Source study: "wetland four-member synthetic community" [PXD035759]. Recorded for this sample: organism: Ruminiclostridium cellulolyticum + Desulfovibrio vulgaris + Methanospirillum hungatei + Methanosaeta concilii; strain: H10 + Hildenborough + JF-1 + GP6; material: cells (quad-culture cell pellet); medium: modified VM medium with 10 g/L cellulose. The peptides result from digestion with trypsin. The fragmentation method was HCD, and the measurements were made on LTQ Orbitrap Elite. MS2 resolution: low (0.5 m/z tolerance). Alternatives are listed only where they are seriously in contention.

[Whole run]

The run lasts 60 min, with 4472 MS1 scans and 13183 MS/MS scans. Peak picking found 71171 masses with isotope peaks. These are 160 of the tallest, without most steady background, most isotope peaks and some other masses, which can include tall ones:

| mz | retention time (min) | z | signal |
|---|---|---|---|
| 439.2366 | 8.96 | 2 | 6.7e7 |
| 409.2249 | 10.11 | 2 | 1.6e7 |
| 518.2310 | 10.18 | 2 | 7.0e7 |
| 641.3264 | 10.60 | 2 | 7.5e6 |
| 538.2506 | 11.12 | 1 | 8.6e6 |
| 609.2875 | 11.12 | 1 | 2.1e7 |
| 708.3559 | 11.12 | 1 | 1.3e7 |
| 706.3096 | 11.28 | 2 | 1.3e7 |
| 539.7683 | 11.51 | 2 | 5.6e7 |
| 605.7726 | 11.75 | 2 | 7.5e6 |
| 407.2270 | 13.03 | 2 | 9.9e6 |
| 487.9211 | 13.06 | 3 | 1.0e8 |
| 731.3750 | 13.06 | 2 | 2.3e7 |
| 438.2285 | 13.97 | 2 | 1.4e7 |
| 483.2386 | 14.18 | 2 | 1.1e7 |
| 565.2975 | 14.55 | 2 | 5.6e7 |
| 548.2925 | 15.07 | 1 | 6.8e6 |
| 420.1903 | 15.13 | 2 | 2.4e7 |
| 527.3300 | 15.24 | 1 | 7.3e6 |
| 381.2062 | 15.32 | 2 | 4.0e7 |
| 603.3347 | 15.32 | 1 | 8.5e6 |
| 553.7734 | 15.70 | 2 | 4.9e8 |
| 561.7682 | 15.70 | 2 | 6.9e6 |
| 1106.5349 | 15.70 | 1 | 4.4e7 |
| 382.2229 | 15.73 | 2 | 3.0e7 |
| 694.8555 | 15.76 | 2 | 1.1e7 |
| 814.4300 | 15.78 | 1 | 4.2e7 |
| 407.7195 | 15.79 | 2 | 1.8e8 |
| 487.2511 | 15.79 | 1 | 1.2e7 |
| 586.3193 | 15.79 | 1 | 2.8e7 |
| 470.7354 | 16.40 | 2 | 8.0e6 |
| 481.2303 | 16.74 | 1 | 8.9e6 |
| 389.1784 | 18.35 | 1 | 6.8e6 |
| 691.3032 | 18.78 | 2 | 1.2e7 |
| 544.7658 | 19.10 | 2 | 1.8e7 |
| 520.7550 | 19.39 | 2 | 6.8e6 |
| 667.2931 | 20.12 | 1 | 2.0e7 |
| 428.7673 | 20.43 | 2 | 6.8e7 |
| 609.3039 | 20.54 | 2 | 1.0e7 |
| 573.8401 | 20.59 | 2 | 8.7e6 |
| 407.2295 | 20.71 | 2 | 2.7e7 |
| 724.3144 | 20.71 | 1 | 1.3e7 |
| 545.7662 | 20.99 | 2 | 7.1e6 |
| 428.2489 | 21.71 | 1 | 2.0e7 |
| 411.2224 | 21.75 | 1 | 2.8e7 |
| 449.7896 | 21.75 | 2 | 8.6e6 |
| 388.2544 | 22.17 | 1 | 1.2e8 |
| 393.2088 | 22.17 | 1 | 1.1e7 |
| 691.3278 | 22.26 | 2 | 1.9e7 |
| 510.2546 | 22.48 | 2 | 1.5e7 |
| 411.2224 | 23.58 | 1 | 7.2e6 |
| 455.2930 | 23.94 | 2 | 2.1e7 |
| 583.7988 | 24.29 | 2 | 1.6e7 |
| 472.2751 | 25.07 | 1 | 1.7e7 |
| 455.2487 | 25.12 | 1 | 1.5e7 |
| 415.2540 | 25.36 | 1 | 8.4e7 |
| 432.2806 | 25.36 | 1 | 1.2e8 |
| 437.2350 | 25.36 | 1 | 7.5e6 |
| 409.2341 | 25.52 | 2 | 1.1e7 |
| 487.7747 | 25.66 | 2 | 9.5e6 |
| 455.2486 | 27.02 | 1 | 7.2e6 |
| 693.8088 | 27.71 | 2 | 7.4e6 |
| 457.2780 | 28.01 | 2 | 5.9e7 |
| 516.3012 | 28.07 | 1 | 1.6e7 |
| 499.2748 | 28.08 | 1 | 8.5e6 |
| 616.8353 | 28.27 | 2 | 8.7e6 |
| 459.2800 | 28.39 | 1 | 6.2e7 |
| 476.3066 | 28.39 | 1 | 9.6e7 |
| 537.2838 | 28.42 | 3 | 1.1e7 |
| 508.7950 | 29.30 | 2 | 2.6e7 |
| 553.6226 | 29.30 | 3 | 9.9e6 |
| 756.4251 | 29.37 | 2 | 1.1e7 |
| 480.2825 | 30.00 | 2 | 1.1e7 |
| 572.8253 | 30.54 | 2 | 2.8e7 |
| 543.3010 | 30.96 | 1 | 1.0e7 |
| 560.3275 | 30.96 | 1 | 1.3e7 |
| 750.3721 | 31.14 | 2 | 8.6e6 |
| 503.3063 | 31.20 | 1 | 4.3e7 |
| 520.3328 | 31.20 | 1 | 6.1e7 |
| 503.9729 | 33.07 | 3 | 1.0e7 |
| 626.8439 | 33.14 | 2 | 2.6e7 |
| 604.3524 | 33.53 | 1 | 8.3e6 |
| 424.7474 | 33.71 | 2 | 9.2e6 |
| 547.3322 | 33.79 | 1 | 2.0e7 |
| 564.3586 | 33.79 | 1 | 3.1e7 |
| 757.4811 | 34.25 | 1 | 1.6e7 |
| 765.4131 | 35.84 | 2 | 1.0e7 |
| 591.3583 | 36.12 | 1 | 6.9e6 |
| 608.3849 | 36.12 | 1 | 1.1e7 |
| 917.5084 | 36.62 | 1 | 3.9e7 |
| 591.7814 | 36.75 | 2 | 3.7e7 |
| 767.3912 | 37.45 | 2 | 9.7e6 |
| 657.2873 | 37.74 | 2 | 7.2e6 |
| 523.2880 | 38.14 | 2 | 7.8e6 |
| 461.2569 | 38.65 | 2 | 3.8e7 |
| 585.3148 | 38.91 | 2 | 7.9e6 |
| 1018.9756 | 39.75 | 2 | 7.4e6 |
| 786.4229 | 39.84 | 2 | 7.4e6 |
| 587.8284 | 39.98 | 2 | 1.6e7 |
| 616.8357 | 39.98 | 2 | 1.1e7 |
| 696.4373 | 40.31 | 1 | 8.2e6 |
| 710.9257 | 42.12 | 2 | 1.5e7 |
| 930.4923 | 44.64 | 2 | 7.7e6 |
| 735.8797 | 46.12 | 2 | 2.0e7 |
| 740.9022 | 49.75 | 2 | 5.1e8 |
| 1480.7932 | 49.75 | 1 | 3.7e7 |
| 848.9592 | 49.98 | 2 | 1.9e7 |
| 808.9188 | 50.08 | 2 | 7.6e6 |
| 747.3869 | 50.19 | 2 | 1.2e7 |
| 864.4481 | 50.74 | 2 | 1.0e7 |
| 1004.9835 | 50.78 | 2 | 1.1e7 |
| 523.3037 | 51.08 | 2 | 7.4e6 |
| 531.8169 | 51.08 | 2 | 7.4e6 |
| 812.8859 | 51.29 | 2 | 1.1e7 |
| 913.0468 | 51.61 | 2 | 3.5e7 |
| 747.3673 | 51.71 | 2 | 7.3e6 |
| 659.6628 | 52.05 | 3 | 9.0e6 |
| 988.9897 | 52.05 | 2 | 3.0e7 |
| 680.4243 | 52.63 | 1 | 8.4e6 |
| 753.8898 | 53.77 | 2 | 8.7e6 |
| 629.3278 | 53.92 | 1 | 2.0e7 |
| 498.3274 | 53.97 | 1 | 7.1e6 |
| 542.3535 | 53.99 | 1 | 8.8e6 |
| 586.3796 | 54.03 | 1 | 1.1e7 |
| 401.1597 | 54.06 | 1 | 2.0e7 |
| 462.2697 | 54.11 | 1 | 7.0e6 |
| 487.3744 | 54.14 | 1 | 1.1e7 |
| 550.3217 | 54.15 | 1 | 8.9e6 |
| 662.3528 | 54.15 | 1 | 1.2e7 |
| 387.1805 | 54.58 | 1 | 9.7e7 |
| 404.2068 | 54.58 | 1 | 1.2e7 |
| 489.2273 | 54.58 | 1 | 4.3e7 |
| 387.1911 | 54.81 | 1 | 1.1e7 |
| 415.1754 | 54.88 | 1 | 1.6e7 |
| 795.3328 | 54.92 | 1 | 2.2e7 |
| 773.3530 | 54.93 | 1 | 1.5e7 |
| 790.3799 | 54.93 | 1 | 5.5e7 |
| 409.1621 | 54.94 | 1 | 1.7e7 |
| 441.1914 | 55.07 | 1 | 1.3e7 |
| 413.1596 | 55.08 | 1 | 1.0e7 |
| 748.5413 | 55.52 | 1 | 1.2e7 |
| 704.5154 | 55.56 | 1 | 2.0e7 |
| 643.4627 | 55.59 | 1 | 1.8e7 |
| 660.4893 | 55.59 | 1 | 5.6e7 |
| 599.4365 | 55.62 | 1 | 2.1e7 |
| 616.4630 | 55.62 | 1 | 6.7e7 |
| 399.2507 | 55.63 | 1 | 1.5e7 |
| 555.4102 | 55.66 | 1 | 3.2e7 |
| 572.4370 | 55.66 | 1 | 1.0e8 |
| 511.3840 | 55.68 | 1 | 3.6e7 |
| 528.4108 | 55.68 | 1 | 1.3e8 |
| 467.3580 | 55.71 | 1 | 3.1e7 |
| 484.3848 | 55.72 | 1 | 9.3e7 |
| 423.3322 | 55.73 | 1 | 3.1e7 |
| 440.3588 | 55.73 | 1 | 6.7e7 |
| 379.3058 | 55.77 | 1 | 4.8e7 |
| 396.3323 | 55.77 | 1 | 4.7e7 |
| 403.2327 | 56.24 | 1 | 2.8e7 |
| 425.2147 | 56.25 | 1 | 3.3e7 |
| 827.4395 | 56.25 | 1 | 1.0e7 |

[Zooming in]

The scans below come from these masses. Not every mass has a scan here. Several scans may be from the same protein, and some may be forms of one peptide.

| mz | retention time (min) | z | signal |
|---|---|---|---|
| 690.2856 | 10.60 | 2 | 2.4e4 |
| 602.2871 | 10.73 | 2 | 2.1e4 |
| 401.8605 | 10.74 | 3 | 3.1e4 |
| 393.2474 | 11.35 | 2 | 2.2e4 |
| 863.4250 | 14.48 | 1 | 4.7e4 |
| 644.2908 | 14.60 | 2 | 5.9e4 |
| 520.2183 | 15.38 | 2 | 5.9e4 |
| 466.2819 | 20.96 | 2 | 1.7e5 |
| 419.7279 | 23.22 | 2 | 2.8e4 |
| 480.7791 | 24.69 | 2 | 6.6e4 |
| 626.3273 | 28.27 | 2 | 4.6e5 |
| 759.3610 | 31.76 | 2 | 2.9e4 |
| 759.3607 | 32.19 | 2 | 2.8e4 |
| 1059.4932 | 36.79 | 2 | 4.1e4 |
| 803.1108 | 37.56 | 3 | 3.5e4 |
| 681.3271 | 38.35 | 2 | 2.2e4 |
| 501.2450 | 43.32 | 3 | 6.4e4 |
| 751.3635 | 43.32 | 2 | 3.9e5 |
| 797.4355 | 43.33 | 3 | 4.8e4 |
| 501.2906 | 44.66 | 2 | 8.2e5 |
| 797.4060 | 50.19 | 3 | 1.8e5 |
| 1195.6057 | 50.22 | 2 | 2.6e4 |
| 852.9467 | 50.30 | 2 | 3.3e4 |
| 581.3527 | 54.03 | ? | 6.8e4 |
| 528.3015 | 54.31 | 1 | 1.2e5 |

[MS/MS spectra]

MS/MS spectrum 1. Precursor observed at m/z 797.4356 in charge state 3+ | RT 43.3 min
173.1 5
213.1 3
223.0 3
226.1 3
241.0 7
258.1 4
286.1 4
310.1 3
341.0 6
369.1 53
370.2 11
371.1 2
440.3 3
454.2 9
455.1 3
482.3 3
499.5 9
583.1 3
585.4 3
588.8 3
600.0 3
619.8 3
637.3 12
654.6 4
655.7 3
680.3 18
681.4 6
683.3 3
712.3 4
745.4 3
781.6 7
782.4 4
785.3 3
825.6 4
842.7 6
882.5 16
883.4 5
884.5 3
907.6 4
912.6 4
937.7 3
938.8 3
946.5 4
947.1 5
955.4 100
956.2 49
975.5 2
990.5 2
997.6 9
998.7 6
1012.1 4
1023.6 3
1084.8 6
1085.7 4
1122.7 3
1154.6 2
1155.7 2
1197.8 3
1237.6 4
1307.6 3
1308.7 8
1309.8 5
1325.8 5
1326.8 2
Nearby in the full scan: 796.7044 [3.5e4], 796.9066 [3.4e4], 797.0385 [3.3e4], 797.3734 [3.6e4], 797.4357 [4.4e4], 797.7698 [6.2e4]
Proposed peptides:
1) (-17.03)-QEQIPQSTGLQLSPGIEQVKVK (confidence 0.90)
Protein: DUF4015 domain-containing protein (Ccel_2402, B8I5J6)
Peaks accounted for:
m/z 997.6: y9
m/z 1084.8: y10 +S
m/z 1197.8: y11 +L
m/z 1325.8: y12 +Q
m/z 842.7: y16^2
m/z 955.4: y18^2 +PQ
m/z 637.3: y18^3
m/z 241.0: b2 +(-17.03)-QE
m/z 369.1: b3 +Q
m/z 482.3: b4 +I
m/z 1122.7: b21^2
m/z 825.6: y7-18
m/z 882.5: y8-18
m/z 1308.7: y12-17
m/z 213.1: a2
m/z 454.2: a4
m/z 499.5: y9^2 or y14^3
m/z 370.2: b3 isotope
m/z 883.4: y8-18 isotope
m/z 998.7: y9 isotope
m/z 1085.7: y10 isotope
m/z 1309.8: y12-17 isotope
m/z 1326.8: y12 isotope

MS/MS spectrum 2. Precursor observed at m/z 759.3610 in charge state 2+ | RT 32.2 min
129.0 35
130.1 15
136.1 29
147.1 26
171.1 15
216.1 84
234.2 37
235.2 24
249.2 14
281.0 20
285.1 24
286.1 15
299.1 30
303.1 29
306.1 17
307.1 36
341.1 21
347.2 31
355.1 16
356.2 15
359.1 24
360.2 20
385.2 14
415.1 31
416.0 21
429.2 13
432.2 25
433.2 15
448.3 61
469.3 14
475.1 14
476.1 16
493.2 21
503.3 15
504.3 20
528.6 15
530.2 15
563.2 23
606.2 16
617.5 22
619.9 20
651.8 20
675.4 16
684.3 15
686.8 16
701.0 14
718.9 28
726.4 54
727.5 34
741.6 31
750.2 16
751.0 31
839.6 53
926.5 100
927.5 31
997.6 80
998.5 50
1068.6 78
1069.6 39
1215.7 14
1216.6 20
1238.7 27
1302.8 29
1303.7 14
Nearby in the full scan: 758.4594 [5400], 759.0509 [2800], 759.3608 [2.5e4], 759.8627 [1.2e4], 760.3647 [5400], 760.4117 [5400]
Proposed peptides:
1) TNSM(+15.99)AASLYDTLSK (confidence 0.99)
Protein: UvrD-like helicase ATP-binding domain-containing protein (Ccel_1050, B8I9F0)
Peaks accounted for:
m/z 147.1: y1 +K
m/z 234.2: y2 +S
m/z 347.2: y3 +L
m/z 448.3: y4 +T
m/z 726.4: y6 +YD
m/z 839.6: y7 +L
m/z 926.5: y8 +S
m/z 997.6: y9 +A
m/z 1068.6: y10 +A
m/z 1215.7: y11 +M(+15.99)
m/z 1302.8: y12 +S
m/z 651.8: y12^2
m/z 216.1: b2 +TN
m/z 303.1: b3 +S
m/z 285.1: b3-18
m/z 432.2: b4-18
m/z 503.3: b5-18
m/z 504.3: b5-17
m/z 493.2: a5
m/z 750.2: parent-18^2
m/z 136.1: imm(Y)
m/z 927.5: y8 isotope
m/z 998.5: y9 isotope
m/z 1069.6: y10 isotope
m/z 1303.7: y12 isotope

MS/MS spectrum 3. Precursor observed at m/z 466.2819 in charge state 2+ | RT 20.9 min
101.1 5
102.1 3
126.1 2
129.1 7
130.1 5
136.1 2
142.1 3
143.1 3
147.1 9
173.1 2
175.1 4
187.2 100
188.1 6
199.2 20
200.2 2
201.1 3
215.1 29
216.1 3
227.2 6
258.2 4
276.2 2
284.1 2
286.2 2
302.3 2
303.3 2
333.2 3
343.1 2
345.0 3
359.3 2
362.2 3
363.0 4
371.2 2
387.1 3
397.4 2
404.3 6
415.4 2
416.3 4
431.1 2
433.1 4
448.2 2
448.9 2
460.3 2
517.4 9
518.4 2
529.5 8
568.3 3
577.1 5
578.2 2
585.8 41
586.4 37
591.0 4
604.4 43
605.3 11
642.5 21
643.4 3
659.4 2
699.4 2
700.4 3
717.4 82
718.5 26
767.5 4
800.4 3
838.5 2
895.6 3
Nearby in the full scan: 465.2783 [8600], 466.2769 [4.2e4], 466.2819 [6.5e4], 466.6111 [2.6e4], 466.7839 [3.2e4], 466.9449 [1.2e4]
Proposed peptides:
1) TIISTIQR (confidence 0.99)
Protein: UvrD-like helicase ATP-binding domain-containing protein (Ccel_1050, B8I9F0)
Peaks accounted for:
m/z 175.1: y1 +R
m/z 303.3: y2 +Q
m/z 416.3: y3 +I
m/z 517.4: y4 +T
m/z 604.4: y5 +S
m/z 717.4: y6 +I
m/z 359.3: y6^2
m/z 215.1: b2 +TI
m/z 415.4: b4 +IS
m/z 699.4: y6-18
m/z 700.4: y6-17
m/z 187.2: a2
m/z 518.4: y4 isotope
m/z 605.3: y5 isotope
m/z 718.5: y6 isotope

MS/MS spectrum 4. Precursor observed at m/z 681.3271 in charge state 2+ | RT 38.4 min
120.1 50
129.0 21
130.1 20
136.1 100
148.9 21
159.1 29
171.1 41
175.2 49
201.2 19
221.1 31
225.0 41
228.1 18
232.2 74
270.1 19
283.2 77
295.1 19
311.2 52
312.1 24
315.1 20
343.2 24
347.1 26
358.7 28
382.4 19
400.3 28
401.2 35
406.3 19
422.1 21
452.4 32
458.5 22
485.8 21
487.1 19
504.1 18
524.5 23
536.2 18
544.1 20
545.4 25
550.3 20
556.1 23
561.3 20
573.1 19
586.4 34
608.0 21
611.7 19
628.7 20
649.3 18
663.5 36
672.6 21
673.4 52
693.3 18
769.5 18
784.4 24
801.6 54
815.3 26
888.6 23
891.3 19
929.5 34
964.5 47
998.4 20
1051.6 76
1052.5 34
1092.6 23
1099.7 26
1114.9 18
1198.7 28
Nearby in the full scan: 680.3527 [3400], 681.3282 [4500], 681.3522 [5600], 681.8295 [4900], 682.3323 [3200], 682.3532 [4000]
Proposed peptides:
1) YFSYQNIVDGR (confidence 0.99)
Protein: ABC-2 type transport system permease protein (Ccel_2157, B8I466)
Peaks accounted for:
m/z 175.2: y1 +R
m/z 232.2: y2 +G
m/z 347.1: y3 +D
m/z 673.4: y6 +NIV
m/z 801.6: y7 +Q
m/z 401.2: y7^2
m/z 964.5: y8 +Y
m/z 1051.6: y9 +S
m/z 1198.7: y10 +F
m/z 311.2: b2 +YF
m/z 561.3: b4 +SY
m/z 784.4: y7-17
m/z 998.4: b8-17
m/z 283.2: a2
m/z 672.6: parent-18^2
m/z 120.1: imm(F)
m/z 1052.5: y9 isotope

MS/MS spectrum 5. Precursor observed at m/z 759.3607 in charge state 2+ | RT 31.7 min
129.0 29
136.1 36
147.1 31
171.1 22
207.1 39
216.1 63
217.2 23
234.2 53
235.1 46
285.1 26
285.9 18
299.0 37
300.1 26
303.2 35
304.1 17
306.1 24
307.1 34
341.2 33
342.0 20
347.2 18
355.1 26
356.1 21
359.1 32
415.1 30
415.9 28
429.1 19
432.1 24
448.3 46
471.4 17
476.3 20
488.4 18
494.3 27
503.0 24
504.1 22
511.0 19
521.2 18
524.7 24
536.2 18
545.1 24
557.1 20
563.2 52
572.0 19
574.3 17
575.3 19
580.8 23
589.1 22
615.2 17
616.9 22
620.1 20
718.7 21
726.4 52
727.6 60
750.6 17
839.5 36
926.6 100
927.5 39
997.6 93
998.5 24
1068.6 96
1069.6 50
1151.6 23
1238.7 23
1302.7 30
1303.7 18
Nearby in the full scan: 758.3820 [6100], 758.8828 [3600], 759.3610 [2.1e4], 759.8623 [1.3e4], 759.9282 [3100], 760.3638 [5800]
Same precursor as scan 2 and at about the same time. Recurring here: scan 2's y3, y4, y6, y7, y8, y9, y10 and y12.
Proposed peptides:
1) TNSM(+15.99)AASLYDTLSK (confidence 0.99)
Protein: UvrD-like helicase ATP-binding domain-containing protein (Ccel_1050, B8I9F0)
Peaks accounted for:
m/z 147.1: y1 +K
m/z 234.2: y2 +S
m/z 347.2: y3 +L
m/z 448.3: y4 +T
m/z 563.2: y5 +D
m/z 726.4: y6 +Y
m/z 839.5: y7 +L
m/z 926.6: y8 +S
m/z 997.6: y9 +A
m/z 1068.6: y10 +A
m/z 1302.7: y12 +SM(+15.99)
m/z 216.1: b2 +TN
m/z 303.2: b3 +S
m/z 521.2: b5 +M(+15.99)A
m/z 129.0: y1-18
m/z 285.1: b3-18
m/z 432.1: b4-18
m/z 574.3: b6-18
m/z 575.3: b6-17
m/z 750.6: parent-18^2
m/z 136.1: imm(Y)
m/z 927.5: y8 isotope
m/z 998.5: y9 isotope
m/z 1069.6: y10 isotope
m/z 1303.7: y12 isotope

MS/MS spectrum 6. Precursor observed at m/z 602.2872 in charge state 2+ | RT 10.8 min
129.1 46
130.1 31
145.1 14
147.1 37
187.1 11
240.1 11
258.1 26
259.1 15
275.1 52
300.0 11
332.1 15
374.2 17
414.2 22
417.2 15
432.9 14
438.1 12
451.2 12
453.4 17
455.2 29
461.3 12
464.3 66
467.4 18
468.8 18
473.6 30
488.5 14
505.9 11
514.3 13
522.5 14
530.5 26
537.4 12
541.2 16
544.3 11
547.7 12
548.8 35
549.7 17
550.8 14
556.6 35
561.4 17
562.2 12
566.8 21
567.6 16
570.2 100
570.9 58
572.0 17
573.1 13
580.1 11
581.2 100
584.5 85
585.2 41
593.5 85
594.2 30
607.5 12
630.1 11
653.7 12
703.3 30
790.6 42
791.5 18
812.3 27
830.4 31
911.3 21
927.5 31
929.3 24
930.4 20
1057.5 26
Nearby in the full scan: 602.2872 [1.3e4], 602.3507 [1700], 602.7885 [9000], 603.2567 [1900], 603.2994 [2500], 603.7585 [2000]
Proposed peptides:
1) M(+15.99)EHSELSVQK (confidence 0.99)
Protein: Anti-sigma factor antagonist (Ccel_0398, B8I5W6)
Peaks accounted for:
m/z 147.1: y1 +K
m/z 275.1: y2 +Q
m/z 374.2: y3 +V
m/z 461.3: y4 +S
m/z 703.3: y6 +EL
m/z 790.6: y7 +S
m/z 927.5: y8 +H
m/z 464.3: y8^2
m/z 414.2: b3 +M(+15.99)EH
m/z 630.1: b5 +SE
m/z 830.4: b7 +LS
m/z 929.3: b8 +V
m/z 1057.5: b9 +Q
m/z 129.1: y1-18
m/z 258.1: y2-17
m/z 812.3: b7-18
m/z 911.3: b8-18
m/z 593.5: parent-18^2
m/z 791.5: y7 isotope

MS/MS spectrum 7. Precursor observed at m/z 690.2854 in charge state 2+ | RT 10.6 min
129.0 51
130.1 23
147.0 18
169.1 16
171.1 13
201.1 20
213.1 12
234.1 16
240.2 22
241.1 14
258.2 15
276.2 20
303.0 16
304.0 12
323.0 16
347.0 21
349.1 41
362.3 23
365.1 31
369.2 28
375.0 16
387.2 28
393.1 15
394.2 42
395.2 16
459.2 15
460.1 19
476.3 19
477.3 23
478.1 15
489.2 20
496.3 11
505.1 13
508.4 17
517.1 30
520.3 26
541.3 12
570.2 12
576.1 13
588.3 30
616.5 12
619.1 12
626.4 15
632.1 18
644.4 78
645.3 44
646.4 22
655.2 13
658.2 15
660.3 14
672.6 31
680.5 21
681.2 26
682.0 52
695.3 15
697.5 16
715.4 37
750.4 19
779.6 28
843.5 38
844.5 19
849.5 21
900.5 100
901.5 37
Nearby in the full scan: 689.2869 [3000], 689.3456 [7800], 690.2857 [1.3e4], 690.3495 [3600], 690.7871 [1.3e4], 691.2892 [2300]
Proposed peptides: unknown

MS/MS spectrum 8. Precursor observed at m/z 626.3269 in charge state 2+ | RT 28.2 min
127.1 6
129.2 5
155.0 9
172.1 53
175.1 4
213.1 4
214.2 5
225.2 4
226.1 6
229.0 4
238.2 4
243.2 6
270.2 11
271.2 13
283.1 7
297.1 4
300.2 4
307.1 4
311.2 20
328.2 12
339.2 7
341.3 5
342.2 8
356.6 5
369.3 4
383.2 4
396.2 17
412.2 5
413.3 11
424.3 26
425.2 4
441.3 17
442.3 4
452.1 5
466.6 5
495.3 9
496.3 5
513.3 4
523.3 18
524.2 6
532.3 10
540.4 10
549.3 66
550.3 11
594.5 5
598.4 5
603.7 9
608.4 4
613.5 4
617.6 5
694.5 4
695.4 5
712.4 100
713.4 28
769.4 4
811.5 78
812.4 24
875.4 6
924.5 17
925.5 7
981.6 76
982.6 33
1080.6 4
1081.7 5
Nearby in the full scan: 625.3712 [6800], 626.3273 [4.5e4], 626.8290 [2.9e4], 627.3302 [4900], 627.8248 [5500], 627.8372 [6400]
Proposed peptides:
1) GNVGLVYPYNR (confidence 0.99)
Protein: TIGR04066 family peptide maturation system protein (Ccel_2369, B8I5G6)
Peaks accounted for:
m/z 175.1: y1 +R
m/z 452.1: y3 +YN
m/z 549.3: y4 +P
m/z 712.4: y5 +Y
m/z 811.5: y6 +V
m/z 924.5: y7 +L
m/z 981.6: y8 +G
m/z 1080.6: y9 +V
m/z 172.1: b2 +GN
m/z 271.2: b3 +V
m/z 328.2: b4 +G
m/z 441.3: b5 +L
m/z 540.4: b6 +V
m/z 532.3: y4-17
m/z 695.4: y5-17
m/z 155.0: b2-17
m/z 311.2: b4-17
m/z 424.3: b5-17
m/z 523.3: b6-17
m/z 243.2: a3
m/z 300.2: a4
m/z 413.3: a5
m/z 425.2: b5-17 isotope
m/z 442.3: b5 isotope
m/z 524.2: b6-17 isotope
m/z 550.3: y4 isotope
m/z 713.4: y5 isotope
m/z 812.4: y6 isotope
m/z 925.5: y7 isotope
m/z 982.6: y8 isotope

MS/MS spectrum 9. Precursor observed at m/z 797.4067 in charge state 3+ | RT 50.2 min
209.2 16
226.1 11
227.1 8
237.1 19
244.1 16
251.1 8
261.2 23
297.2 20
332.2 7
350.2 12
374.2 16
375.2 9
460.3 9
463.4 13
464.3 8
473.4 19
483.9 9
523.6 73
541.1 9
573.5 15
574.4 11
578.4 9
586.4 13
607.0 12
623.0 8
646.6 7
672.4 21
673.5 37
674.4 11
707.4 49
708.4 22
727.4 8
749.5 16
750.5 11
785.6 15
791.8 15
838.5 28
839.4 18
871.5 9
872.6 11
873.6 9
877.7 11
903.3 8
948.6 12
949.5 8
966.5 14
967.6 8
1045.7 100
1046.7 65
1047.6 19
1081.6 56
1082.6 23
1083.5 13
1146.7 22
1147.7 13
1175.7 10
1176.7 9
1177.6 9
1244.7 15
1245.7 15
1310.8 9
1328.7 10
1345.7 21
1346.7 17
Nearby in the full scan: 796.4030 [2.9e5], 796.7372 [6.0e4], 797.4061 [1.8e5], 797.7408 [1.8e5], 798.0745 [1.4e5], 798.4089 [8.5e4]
Proposed peptides:
1) HVIIDEMQDYTPAQYIVINK (confidence 0.99)
Protein: UvrD-like helicase ATP-binding domain-containing protein (Ccel_1050, B8I9F0)
Peaks accounted for:
m/z 261.2: y2 +NK
m/z 374.2: y3 +I
m/z 473.4: y4 +V
m/z 586.4: y5 +I
m/z 749.5: y6 +Y
m/z 877.7: y7 +Q
m/z 948.6: y8 +A
m/z 1045.7: y9 +P
m/z 523.6: y9^2
m/z 1146.7: y10 +T
m/z 237.1: b2 +HV
m/z 350.2: b3 +I
m/z 463.4: b4 +I
m/z 578.4: b5 +D
m/z 707.4: b6 +E
m/z 838.5: b7 +M
m/z 966.5: b8 +Q
m/z 483.9: b8^2
m/z 1081.6: b9 +D
m/z 1244.7: b10 +Y
m/z 623.0: b10^2
m/z 1345.7: b11 +T
m/z 673.5: b11^2
m/z 244.1: y2-17
m/z 646.6: y11-18^2
m/z 332.2: b3-18
m/z 209.2: a2
m/z 708.4: b6 isotope
m/z 839.4: b7 isotope
m/z 967.6: b8 isotope
m/z 1046.7: y9 isotope
m/z 1082.6: b9 isotope
m/z 1147.7: y10 isotope
m/z 1245.7: b10 isotope
m/z 1346.7: b11 isotope

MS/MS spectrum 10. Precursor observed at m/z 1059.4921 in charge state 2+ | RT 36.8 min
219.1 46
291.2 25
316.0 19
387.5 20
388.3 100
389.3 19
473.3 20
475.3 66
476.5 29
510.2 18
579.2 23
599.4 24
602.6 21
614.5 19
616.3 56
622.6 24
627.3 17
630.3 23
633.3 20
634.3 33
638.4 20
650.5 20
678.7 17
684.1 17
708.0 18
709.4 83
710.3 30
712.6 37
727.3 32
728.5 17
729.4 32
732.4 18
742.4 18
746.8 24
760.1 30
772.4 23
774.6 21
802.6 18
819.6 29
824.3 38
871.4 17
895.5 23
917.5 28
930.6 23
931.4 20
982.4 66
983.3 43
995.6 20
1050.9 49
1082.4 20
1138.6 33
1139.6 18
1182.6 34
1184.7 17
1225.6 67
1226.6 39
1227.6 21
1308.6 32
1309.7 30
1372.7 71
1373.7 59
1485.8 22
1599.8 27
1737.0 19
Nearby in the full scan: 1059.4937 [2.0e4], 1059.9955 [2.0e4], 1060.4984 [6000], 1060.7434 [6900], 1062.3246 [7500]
Proposed peptides:
1) FAVSNNIM(+15.99)SGVSADSFSPSGK (confidence 0.99)
Protein: S-layer domain protein (Ccel_1376, B8I1D2)
Peaks accounted for:
m/z 291.2: y3 +SGK
m/z 388.3: y4 +P
m/z 475.3: y5 +S
m/z 709.4: y7 +SF
m/z 824.3: y8 +D
m/z 895.5: y9 +A
m/z 982.4: y10 +S
m/z 1138.6: y12 +GV
m/z 1225.6: y13 +S
m/z 1372.7: y14 +M(+15.99)
m/z 1485.8: y15 +I
m/z 1599.8: y16 +N
m/z 219.1: b2 +FA
m/z 633.3: b6
m/z 616.3: b6-17
m/z 729.4: b7-17
m/z 1050.9: parent-18^2
m/z 389.3: y4 isotope
m/z 710.3: y7 isotope
m/z 983.3: y10 isotope
m/z 1139.6: y12 isotope
m/z 1226.6: y13 isotope
m/z 1373.7: y14 isotope

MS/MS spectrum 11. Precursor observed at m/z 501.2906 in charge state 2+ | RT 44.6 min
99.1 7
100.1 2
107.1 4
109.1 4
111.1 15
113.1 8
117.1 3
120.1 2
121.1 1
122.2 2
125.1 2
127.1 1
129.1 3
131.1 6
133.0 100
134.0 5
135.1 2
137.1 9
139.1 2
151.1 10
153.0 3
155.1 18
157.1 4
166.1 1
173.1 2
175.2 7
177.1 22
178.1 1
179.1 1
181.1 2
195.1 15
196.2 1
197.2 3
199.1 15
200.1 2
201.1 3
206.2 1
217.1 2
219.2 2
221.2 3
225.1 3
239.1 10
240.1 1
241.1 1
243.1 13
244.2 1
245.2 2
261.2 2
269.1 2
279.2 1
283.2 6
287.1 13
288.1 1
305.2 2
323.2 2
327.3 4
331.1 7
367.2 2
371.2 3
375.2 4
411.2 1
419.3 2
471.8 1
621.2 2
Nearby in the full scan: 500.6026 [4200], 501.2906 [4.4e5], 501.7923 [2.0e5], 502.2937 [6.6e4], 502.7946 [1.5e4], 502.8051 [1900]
Proposed peptides: no reliable match

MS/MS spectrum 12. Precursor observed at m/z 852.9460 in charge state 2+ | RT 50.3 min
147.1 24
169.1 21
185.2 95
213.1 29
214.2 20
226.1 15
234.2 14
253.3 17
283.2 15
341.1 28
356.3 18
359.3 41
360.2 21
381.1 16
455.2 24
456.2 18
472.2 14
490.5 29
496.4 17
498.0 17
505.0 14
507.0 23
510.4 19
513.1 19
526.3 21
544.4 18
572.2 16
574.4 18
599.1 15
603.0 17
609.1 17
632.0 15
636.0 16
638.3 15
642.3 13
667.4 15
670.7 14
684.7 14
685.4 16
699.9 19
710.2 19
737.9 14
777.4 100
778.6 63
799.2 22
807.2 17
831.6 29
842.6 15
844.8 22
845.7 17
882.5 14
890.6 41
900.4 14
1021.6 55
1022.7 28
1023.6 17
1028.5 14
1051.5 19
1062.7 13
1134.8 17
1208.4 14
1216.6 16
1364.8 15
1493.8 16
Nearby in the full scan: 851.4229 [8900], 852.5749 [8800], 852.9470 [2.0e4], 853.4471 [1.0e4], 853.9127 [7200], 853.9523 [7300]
Proposed peptides:
1) VIENDIMIPAEVFSK (confidence 0.99)
Protein: S-layer domain protein (Ccel_1376, B8I1D2)
Peaks accounted for:
m/z 147.1: y1 +K
m/z 234.2: y2 +S
m/z 381.1: y3 +F
m/z 609.1: y5 +EV
m/z 777.4: y7 +PA
m/z 890.6: y8 +I
m/z 1021.6: y9 +M
m/z 1134.8: y10 +I
m/z 213.1: b2 +VI
m/z 667.4: b6-17
m/z 185.2: a2
m/z 1022.7: y9 isotope

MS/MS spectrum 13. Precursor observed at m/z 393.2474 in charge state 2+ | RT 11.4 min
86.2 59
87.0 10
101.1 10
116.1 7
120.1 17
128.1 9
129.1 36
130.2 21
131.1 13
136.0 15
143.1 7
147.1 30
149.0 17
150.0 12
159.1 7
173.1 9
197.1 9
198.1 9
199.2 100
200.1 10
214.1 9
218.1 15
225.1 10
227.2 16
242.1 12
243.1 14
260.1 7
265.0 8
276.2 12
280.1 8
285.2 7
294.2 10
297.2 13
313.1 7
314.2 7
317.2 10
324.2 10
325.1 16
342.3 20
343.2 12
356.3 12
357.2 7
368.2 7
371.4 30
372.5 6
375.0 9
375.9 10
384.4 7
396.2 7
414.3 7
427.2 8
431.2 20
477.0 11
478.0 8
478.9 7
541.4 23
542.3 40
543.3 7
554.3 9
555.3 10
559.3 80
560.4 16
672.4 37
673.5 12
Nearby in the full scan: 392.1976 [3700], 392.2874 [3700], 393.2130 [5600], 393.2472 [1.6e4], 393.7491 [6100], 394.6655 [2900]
Proposed peptides:
1) LIQNVAK (confidence 0.98)
Protein: UvrD-like helicase ATP-binding domain-containing protein (Ccel_1050, B8I9F0)
Peaks accounted for:
m/z 147.1: y1 +K
m/z 218.1: y2 +A
m/z 317.2: y3 +V
m/z 431.2: y4 +N
m/z 559.3: y5 +Q
m/z 672.4: y6 +I
m/z 227.2: b2 +LI
m/z 129.1: y1-18
m/z 414.3: y4-17
m/z 542.3: y5-17
m/z 199.2: a2
m/z 543.3: y5-17 isotope
m/z 560.4: y5 isotope
m/z 673.5: y6 isotope

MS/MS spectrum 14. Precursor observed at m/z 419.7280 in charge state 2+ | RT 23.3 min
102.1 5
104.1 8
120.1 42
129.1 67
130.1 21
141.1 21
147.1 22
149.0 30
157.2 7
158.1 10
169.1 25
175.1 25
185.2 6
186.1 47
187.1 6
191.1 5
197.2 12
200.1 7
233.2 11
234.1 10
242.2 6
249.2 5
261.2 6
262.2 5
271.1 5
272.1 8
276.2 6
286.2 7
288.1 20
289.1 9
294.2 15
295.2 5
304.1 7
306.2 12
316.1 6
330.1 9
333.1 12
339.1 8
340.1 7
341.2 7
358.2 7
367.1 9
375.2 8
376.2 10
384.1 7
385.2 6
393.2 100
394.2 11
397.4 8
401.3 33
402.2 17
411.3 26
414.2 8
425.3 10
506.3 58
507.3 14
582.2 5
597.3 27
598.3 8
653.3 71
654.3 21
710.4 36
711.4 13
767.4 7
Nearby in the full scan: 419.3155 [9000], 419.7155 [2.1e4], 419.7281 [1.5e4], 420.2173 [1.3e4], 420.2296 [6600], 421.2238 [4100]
Proposed peptides:
1) KLGDMFK (confidence 0.98)
Protein: UvrD-like helicase ATP-binding domain-containing protein (Ccel_1050, B8I9F0)
Peaks accounted for:
m/z 147.1: y1 +K
m/z 294.2: y2 +F
m/z 425.3: y3 +M
m/z 597.3: y5 +GD
m/z 710.4: y6 +L
m/z 242.2: b2 +KL
m/z 414.2: b4 +GD
m/z 129.1: y1-18
m/z 276.2: y2-18
m/z 397.4: b4-17
m/z 104.1: imm(M)
m/z 120.1: imm(F)
m/z 598.3: y5 isotope
m/z 711.4: y6 isotope

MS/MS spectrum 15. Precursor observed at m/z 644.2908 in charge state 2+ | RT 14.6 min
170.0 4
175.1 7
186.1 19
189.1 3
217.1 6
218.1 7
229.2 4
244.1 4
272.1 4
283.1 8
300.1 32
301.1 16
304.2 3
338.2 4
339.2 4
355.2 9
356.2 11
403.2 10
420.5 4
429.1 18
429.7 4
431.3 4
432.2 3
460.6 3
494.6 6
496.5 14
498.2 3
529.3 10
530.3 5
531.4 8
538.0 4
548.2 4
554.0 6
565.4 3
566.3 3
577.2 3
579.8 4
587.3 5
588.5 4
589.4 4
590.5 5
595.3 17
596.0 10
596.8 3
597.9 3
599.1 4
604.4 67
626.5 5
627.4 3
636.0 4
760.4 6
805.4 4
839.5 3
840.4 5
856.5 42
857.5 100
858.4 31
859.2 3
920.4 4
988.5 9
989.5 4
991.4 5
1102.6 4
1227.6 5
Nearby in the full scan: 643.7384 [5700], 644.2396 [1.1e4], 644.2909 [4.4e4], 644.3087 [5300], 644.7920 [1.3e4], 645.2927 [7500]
Proposed peptides:
1) ANNMPNDNIQ(+0.98)R (confidence 0.85)
2) ANNMPN(+0.98)DNIQR (confidence 0.10)
Protein: Probable transcriptional regulatory protein Ccel_0181 (Ccel_0181, B8I4L5)
Peaks accounted for (top candidate):
m/z 175.1: y1 +R
m/z 304.2: y2 +Q(+0.98)
m/z 531.4: y4 +NI
m/z 760.4: y6 +ND
m/z 857.5: y7 +P
m/z 429.1: y7^2
m/z 988.5: y8 +M
m/z 1102.6: y9 +N
m/z 186.1: b2 +AN
m/z 300.1: b3 +N
m/z 431.3: b4 +M
m/z 839.5: y7-18
m/z 840.4: y7-17
m/z 283.1: b3-17
m/z 272.1: a3
m/z 403.2: a4
m/z 858.4: y7 isotope
m/z 989.5: y8 isotope

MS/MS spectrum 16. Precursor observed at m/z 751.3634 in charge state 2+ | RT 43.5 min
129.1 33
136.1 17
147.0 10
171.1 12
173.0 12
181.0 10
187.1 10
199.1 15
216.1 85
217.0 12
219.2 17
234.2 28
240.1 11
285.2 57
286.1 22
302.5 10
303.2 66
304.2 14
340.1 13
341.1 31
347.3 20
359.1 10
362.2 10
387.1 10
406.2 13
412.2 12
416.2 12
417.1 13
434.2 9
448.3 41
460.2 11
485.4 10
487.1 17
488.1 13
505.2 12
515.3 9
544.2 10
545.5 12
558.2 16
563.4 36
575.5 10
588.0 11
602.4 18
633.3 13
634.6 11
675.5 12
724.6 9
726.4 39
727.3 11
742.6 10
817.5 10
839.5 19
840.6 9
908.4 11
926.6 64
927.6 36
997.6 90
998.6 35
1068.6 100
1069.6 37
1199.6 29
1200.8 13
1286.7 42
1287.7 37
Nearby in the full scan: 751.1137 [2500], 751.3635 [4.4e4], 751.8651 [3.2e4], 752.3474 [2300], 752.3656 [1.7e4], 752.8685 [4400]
Relative to scan 5, this peptide measures about 15.99 Da lighter. Recurring here: scan 5's y3, y4, y5, y6, y7, y8, y9 and y10. Shifted by that mass: scan 5's b5 to 505.2, y12 to 1286.7.
Proposed peptides:
1) TNSMAASLYDTLSK (confidence 0.99)
Protein: UvrD-like helicase ATP-binding domain-containing protein (Ccel_1050, B8I9F0)
Peaks accounted for:
m/z 147.0: y1 +K
m/z 234.2: y2 +S
m/z 347.3: y3 +L
m/z 448.3: y4 +T
m/z 563.4: y5 +D
m/z 726.4: y6 +Y
m/z 839.5: y7 +L
m/z 926.6: y8 +S
m/z 997.6: y9 +A
m/z 1068.6: y10 +A
m/z 1199.6: y11 +M
m/z 1286.7: y12 +S
m/z 216.1: b2 +TN
m/z 303.2: b3 +S
m/z 434.2: b4 +M
m/z 505.2: b5 +A
m/z 129.1: y1-18
m/z 199.1: b2-17
m/z 285.2: b3-18
m/z 416.2: b4-18
m/z 417.1: b4-17
m/z 558.2: b6-18
m/z 406.2: a4
m/z 742.6: parent-18^2
m/z 136.1: imm(Y)
m/z 727.3: y6 isotope
m/z 840.6: y7 isotope
m/z 927.6: y8 isotope
m/z 998.6: y9 isotope
m/z 1069.6: y10 isotope
m/z 1200.8: y11 isotope
m/z 1287.7: y12 isotope

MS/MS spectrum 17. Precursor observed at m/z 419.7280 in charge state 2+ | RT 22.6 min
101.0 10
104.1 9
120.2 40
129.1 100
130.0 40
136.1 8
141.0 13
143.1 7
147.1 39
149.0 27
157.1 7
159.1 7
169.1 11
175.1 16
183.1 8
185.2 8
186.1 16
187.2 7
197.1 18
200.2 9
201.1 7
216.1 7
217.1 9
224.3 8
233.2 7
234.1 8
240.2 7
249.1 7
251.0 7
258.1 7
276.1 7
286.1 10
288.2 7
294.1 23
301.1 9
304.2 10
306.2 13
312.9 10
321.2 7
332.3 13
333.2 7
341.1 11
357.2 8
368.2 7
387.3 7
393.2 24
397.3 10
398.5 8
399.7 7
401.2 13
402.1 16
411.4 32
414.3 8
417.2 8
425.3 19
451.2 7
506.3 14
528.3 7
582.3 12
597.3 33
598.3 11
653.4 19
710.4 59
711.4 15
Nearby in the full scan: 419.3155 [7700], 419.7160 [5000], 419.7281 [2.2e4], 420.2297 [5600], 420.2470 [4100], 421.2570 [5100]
Same precursor as scan 14. Shared peaks include scan 14's b4, y1, y2, y3, y5 and y6.
Proposed peptides:
1) KLGDMFK (confidence 0.99)
Protein: UvrD-like helicase ATP-binding domain-containing protein (Ccel_1050, B8I9F0)
Peaks accounted for:
m/z 147.1: y1 +K
m/z 294.1: y2 +F
m/z 425.3: y3 +M
m/z 597.3: y5 +GD
m/z 710.4: y6 +L
m/z 414.3: b4
m/z 129.1: y1-18
m/z 276.1: y2-18
m/z 224.3: b2-18
m/z 397.3: b4-17
m/z 528.3: b5-17
m/z 104.1: imm(M)
m/z 120.2: imm(F)
m/z 598.3: y5 isotope
m/z 711.4: y6 isotope

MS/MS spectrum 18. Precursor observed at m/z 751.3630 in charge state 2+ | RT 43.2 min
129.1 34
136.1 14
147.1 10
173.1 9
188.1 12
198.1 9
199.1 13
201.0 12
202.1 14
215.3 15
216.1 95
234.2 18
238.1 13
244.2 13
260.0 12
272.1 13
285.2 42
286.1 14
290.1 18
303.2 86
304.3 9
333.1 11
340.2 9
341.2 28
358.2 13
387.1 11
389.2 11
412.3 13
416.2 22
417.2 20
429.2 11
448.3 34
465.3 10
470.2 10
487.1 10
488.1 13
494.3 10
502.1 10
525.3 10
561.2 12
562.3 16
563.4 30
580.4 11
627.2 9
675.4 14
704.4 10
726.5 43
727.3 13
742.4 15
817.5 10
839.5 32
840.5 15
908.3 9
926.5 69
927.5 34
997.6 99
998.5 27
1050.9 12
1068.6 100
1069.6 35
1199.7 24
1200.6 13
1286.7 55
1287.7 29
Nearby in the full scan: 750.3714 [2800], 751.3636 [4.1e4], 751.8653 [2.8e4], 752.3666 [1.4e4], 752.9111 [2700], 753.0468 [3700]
The same precursor as scan 16 and at about the same time. Recurring here: scan 16's y5, y6, y7, y8, y9, y10, y11 and y12.
Proposed peptides:
1) TNSMAASLYDTLSK (confidence 0.99)
Protein: UvrD-like helicase ATP-binding domain-containing protein (Ccel_1050, B8I9F0)
Peaks accounted for:
m/z 147.1: y1 +K
m/z 234.2: y2 +S
m/z 448.3: y4 +TL
m/z 563.4: y5 +D
m/z 726.5: y6 +Y
m/z 839.5: y7 +L
m/z 926.5: y8 +S
m/z 997.6: y9 +A
m/z 1068.6: y10 +A
m/z 1199.7: y11 +M
m/z 1286.7: y12 +S
m/z 216.1: b2 +TN
m/z 303.2: b3 +S
m/z 129.1: y1-18
m/z 198.1: b2-18
m/z 199.1: b2-17
m/z 285.2: b3-18
m/z 416.2: b4-18
m/z 487.1: b5-18
m/z 488.1: b5-17
m/z 188.1: a2
m/z 742.4: parent-18^2
m/z 136.1: imm(Y)
m/z 727.3: y6 isotope
m/z 840.5: y7 isotope
m/z 927.5: y8 isotope
m/z 998.5: y9 isotope
m/z 1069.6: y10 isotope
m/z 1200.6: y11 isotope
m/z 1287.7: y12 isotope

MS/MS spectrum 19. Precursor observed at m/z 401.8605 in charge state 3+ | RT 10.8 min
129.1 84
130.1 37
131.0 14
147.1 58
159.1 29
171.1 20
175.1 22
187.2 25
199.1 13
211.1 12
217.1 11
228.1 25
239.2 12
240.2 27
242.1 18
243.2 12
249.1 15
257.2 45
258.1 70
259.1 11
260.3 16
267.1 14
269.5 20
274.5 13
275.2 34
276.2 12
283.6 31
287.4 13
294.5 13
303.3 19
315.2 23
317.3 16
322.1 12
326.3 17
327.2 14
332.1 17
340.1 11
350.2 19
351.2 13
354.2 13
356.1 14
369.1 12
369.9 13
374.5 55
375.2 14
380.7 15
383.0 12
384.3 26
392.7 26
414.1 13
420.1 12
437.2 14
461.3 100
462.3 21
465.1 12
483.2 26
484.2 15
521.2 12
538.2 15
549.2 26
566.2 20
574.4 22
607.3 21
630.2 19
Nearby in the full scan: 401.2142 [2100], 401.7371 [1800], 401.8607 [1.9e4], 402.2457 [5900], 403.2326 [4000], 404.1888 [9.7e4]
Same neutral mass as scan 6, at another charge and at about the same time. Shared peaks include scan 6's b3, b5, y1, y2 and y4.
Proposed peptides:
1) M(+15.99)EHSELSVQK (confidence 0.98)
Protein: Anti-sigma factor antagonist (Ccel_0398, B8I5W6)
Peaks accounted for:
m/z 147.1: y1 +K
m/z 275.2: y2 +Q
m/z 461.3: y4 +SV
m/z 574.4: y5 +L
m/z 414.1: b3 +M(+15.99)EH
m/z 630.2: b5 +SE
m/z 129.1: y1-18
m/z 257.2: y2-18
m/z 258.1: y2-17
m/z 483.2: b4-18
m/z 249.1: a2
m/z 462.3: y4 isotope

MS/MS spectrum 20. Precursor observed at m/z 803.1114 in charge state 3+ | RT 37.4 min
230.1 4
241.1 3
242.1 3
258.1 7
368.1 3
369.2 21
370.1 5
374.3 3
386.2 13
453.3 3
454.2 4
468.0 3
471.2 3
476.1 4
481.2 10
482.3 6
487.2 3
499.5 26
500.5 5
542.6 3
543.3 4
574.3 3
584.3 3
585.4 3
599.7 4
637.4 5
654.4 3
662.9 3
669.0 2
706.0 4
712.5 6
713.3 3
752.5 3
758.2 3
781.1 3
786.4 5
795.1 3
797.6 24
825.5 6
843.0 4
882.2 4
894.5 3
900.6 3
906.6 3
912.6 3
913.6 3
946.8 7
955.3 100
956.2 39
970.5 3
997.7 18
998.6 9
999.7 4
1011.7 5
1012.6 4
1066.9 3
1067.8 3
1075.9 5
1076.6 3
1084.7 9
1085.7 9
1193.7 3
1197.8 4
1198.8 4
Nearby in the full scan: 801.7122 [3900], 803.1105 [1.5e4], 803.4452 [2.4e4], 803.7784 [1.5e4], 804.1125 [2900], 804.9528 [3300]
Against scan 1, the neutral mass is about 17.03 Da heavier. Recurring here: scan 1's y9, y10, y11 and y18^2. Moved by the same mass: that scan's b2 to 258.1, b3 to 386.2.
Proposed peptides:
1) QEQIPQSTGLQLSPGIEQVKVK (confidence 0.90)
Protein: DUF4015 domain-containing protein (Ccel_2402, B8I5J6)
Peaks accounted for:
m/z 374.3: y3 +KVK
m/z 900.6: y8
m/z 997.7: y9 +P
m/z 1084.7: y10 +S
m/z 1197.8: y11 +L
m/z 906.6: y17^2
m/z 955.3: y18^2 +P
m/z 1011.7: y19^2 +I
m/z 258.1: b2 +QE
m/z 386.2: b3 +Q
m/z 912.6: b8
m/z 706.0: b13^2
m/z 712.5: y6-18
m/z 825.5: y7-18
m/z 241.1: b2-17
m/z 369.2: b3-17
m/z 481.2: b4-18
m/z 499.5: y9^2 or y14^3
m/z 370.1: b3-17 isotope
m/z 998.6: y9 isotope
m/z 1198.8: y11 isotope

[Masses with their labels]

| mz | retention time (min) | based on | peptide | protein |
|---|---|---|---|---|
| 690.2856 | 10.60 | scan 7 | unassigned | - |
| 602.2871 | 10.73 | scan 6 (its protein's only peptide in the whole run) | M(+15.99)EHSELSVQK | Anti-sigma factor antagonist (B8I5W6) (rests on one peptide) |
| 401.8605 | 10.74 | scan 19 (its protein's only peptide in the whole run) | M(+15.99)EHSELSVQK | Anti-sigma factor antagonist (B8I5W6) (rests on one peptide) |
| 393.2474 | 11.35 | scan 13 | LIQNVAK | UvrD-like helicase ATP-binding domain-containing protein (B8I9F0) |
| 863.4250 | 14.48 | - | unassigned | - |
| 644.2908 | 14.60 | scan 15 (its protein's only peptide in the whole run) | ANNMPNDNIQ(+0.98)R (site uncertain) | Ccel_0181 (rests on one peptide) |
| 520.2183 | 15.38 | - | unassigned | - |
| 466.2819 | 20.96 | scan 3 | TIISTIQR | UvrD-like helicase ATP-binding domain-containing protein (B8I9F0) |
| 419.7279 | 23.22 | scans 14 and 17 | KLGDMFK | UvrD-like helicase ATP-binding domain-containing protein (B8I9F0) |
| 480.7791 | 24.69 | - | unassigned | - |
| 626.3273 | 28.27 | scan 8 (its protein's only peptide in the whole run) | GNVGLVYPYNR | TIGR04066 family peptide maturation system protein (B8I5G6) (rests on one peptide) |
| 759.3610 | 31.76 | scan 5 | TNSM(+15.99)AASLYDTLSK | UvrD-like helicase ATP-binding domain-containing protein (B8I9F0) |
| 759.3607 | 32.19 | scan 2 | TNSM(+15.99)AASLYDTLSK | UvrD-like helicase ATP-binding domain-containing protein (B8I9F0) |
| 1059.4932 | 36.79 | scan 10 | FAVSNNIM(+15.99)SGVSADSFSPSGK | S-layer domain protein (B8I1D2) |
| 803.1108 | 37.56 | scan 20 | QEQIPQSTGLQLSPGIEQVKVK | DUF4015 domain-containing protein (B8I5J6) |
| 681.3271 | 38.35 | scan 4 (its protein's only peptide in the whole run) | YFSYQNIVDGR | ABC-2 type transport system permease protein (B8I466) (rests on one peptide) |
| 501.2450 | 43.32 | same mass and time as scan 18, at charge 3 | TNSMAASLYDTLSK | UvrD-like helicase ATP-binding domain-containing protein (B8I9F0) |
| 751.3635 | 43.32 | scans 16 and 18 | TNSMAASLYDTLSK | UvrD-like helicase ATP-binding domain-containing protein (B8I9F0) |
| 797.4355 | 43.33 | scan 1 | (-17.03)-QEQIPQSTGLQLSPGIEQVKVK | DUF4015 domain-containing protein (B8I5J6) |
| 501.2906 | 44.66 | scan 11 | unassigned | - |
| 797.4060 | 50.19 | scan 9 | HVIIDEMQDYTPAQYIVINK | UvrD-like helicase ATP-binding domain-containing protein (B8I9F0) |
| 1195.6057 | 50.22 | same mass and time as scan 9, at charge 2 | HVIIDEMQDYTPAQYIVINK | UvrD-like helicase ATP-binding domain-containing protein (B8I9F0) |
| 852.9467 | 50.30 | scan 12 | VIENDIMIPAEVFSK | S-layer domain protein (B8I1D2) |
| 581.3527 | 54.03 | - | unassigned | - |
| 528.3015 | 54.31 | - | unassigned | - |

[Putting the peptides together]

- Scans 2, 3, 5, 9, 13, 14, 16, 17 and 18: 5 peptides of UvrD-like helicase ATP-binding domain-containing protein (Ccel_1050, B8I9F0). These scans cover residues 218-225, 422-428, 483-502, 557-563 and 610-623 of its 702 residues.
- Scans 10 and 12: 2 peptides of S-layer domain protein (Ccel_1376, B8I1D2). These scans cover residues 181-201 and 248-262 of its 594 residues.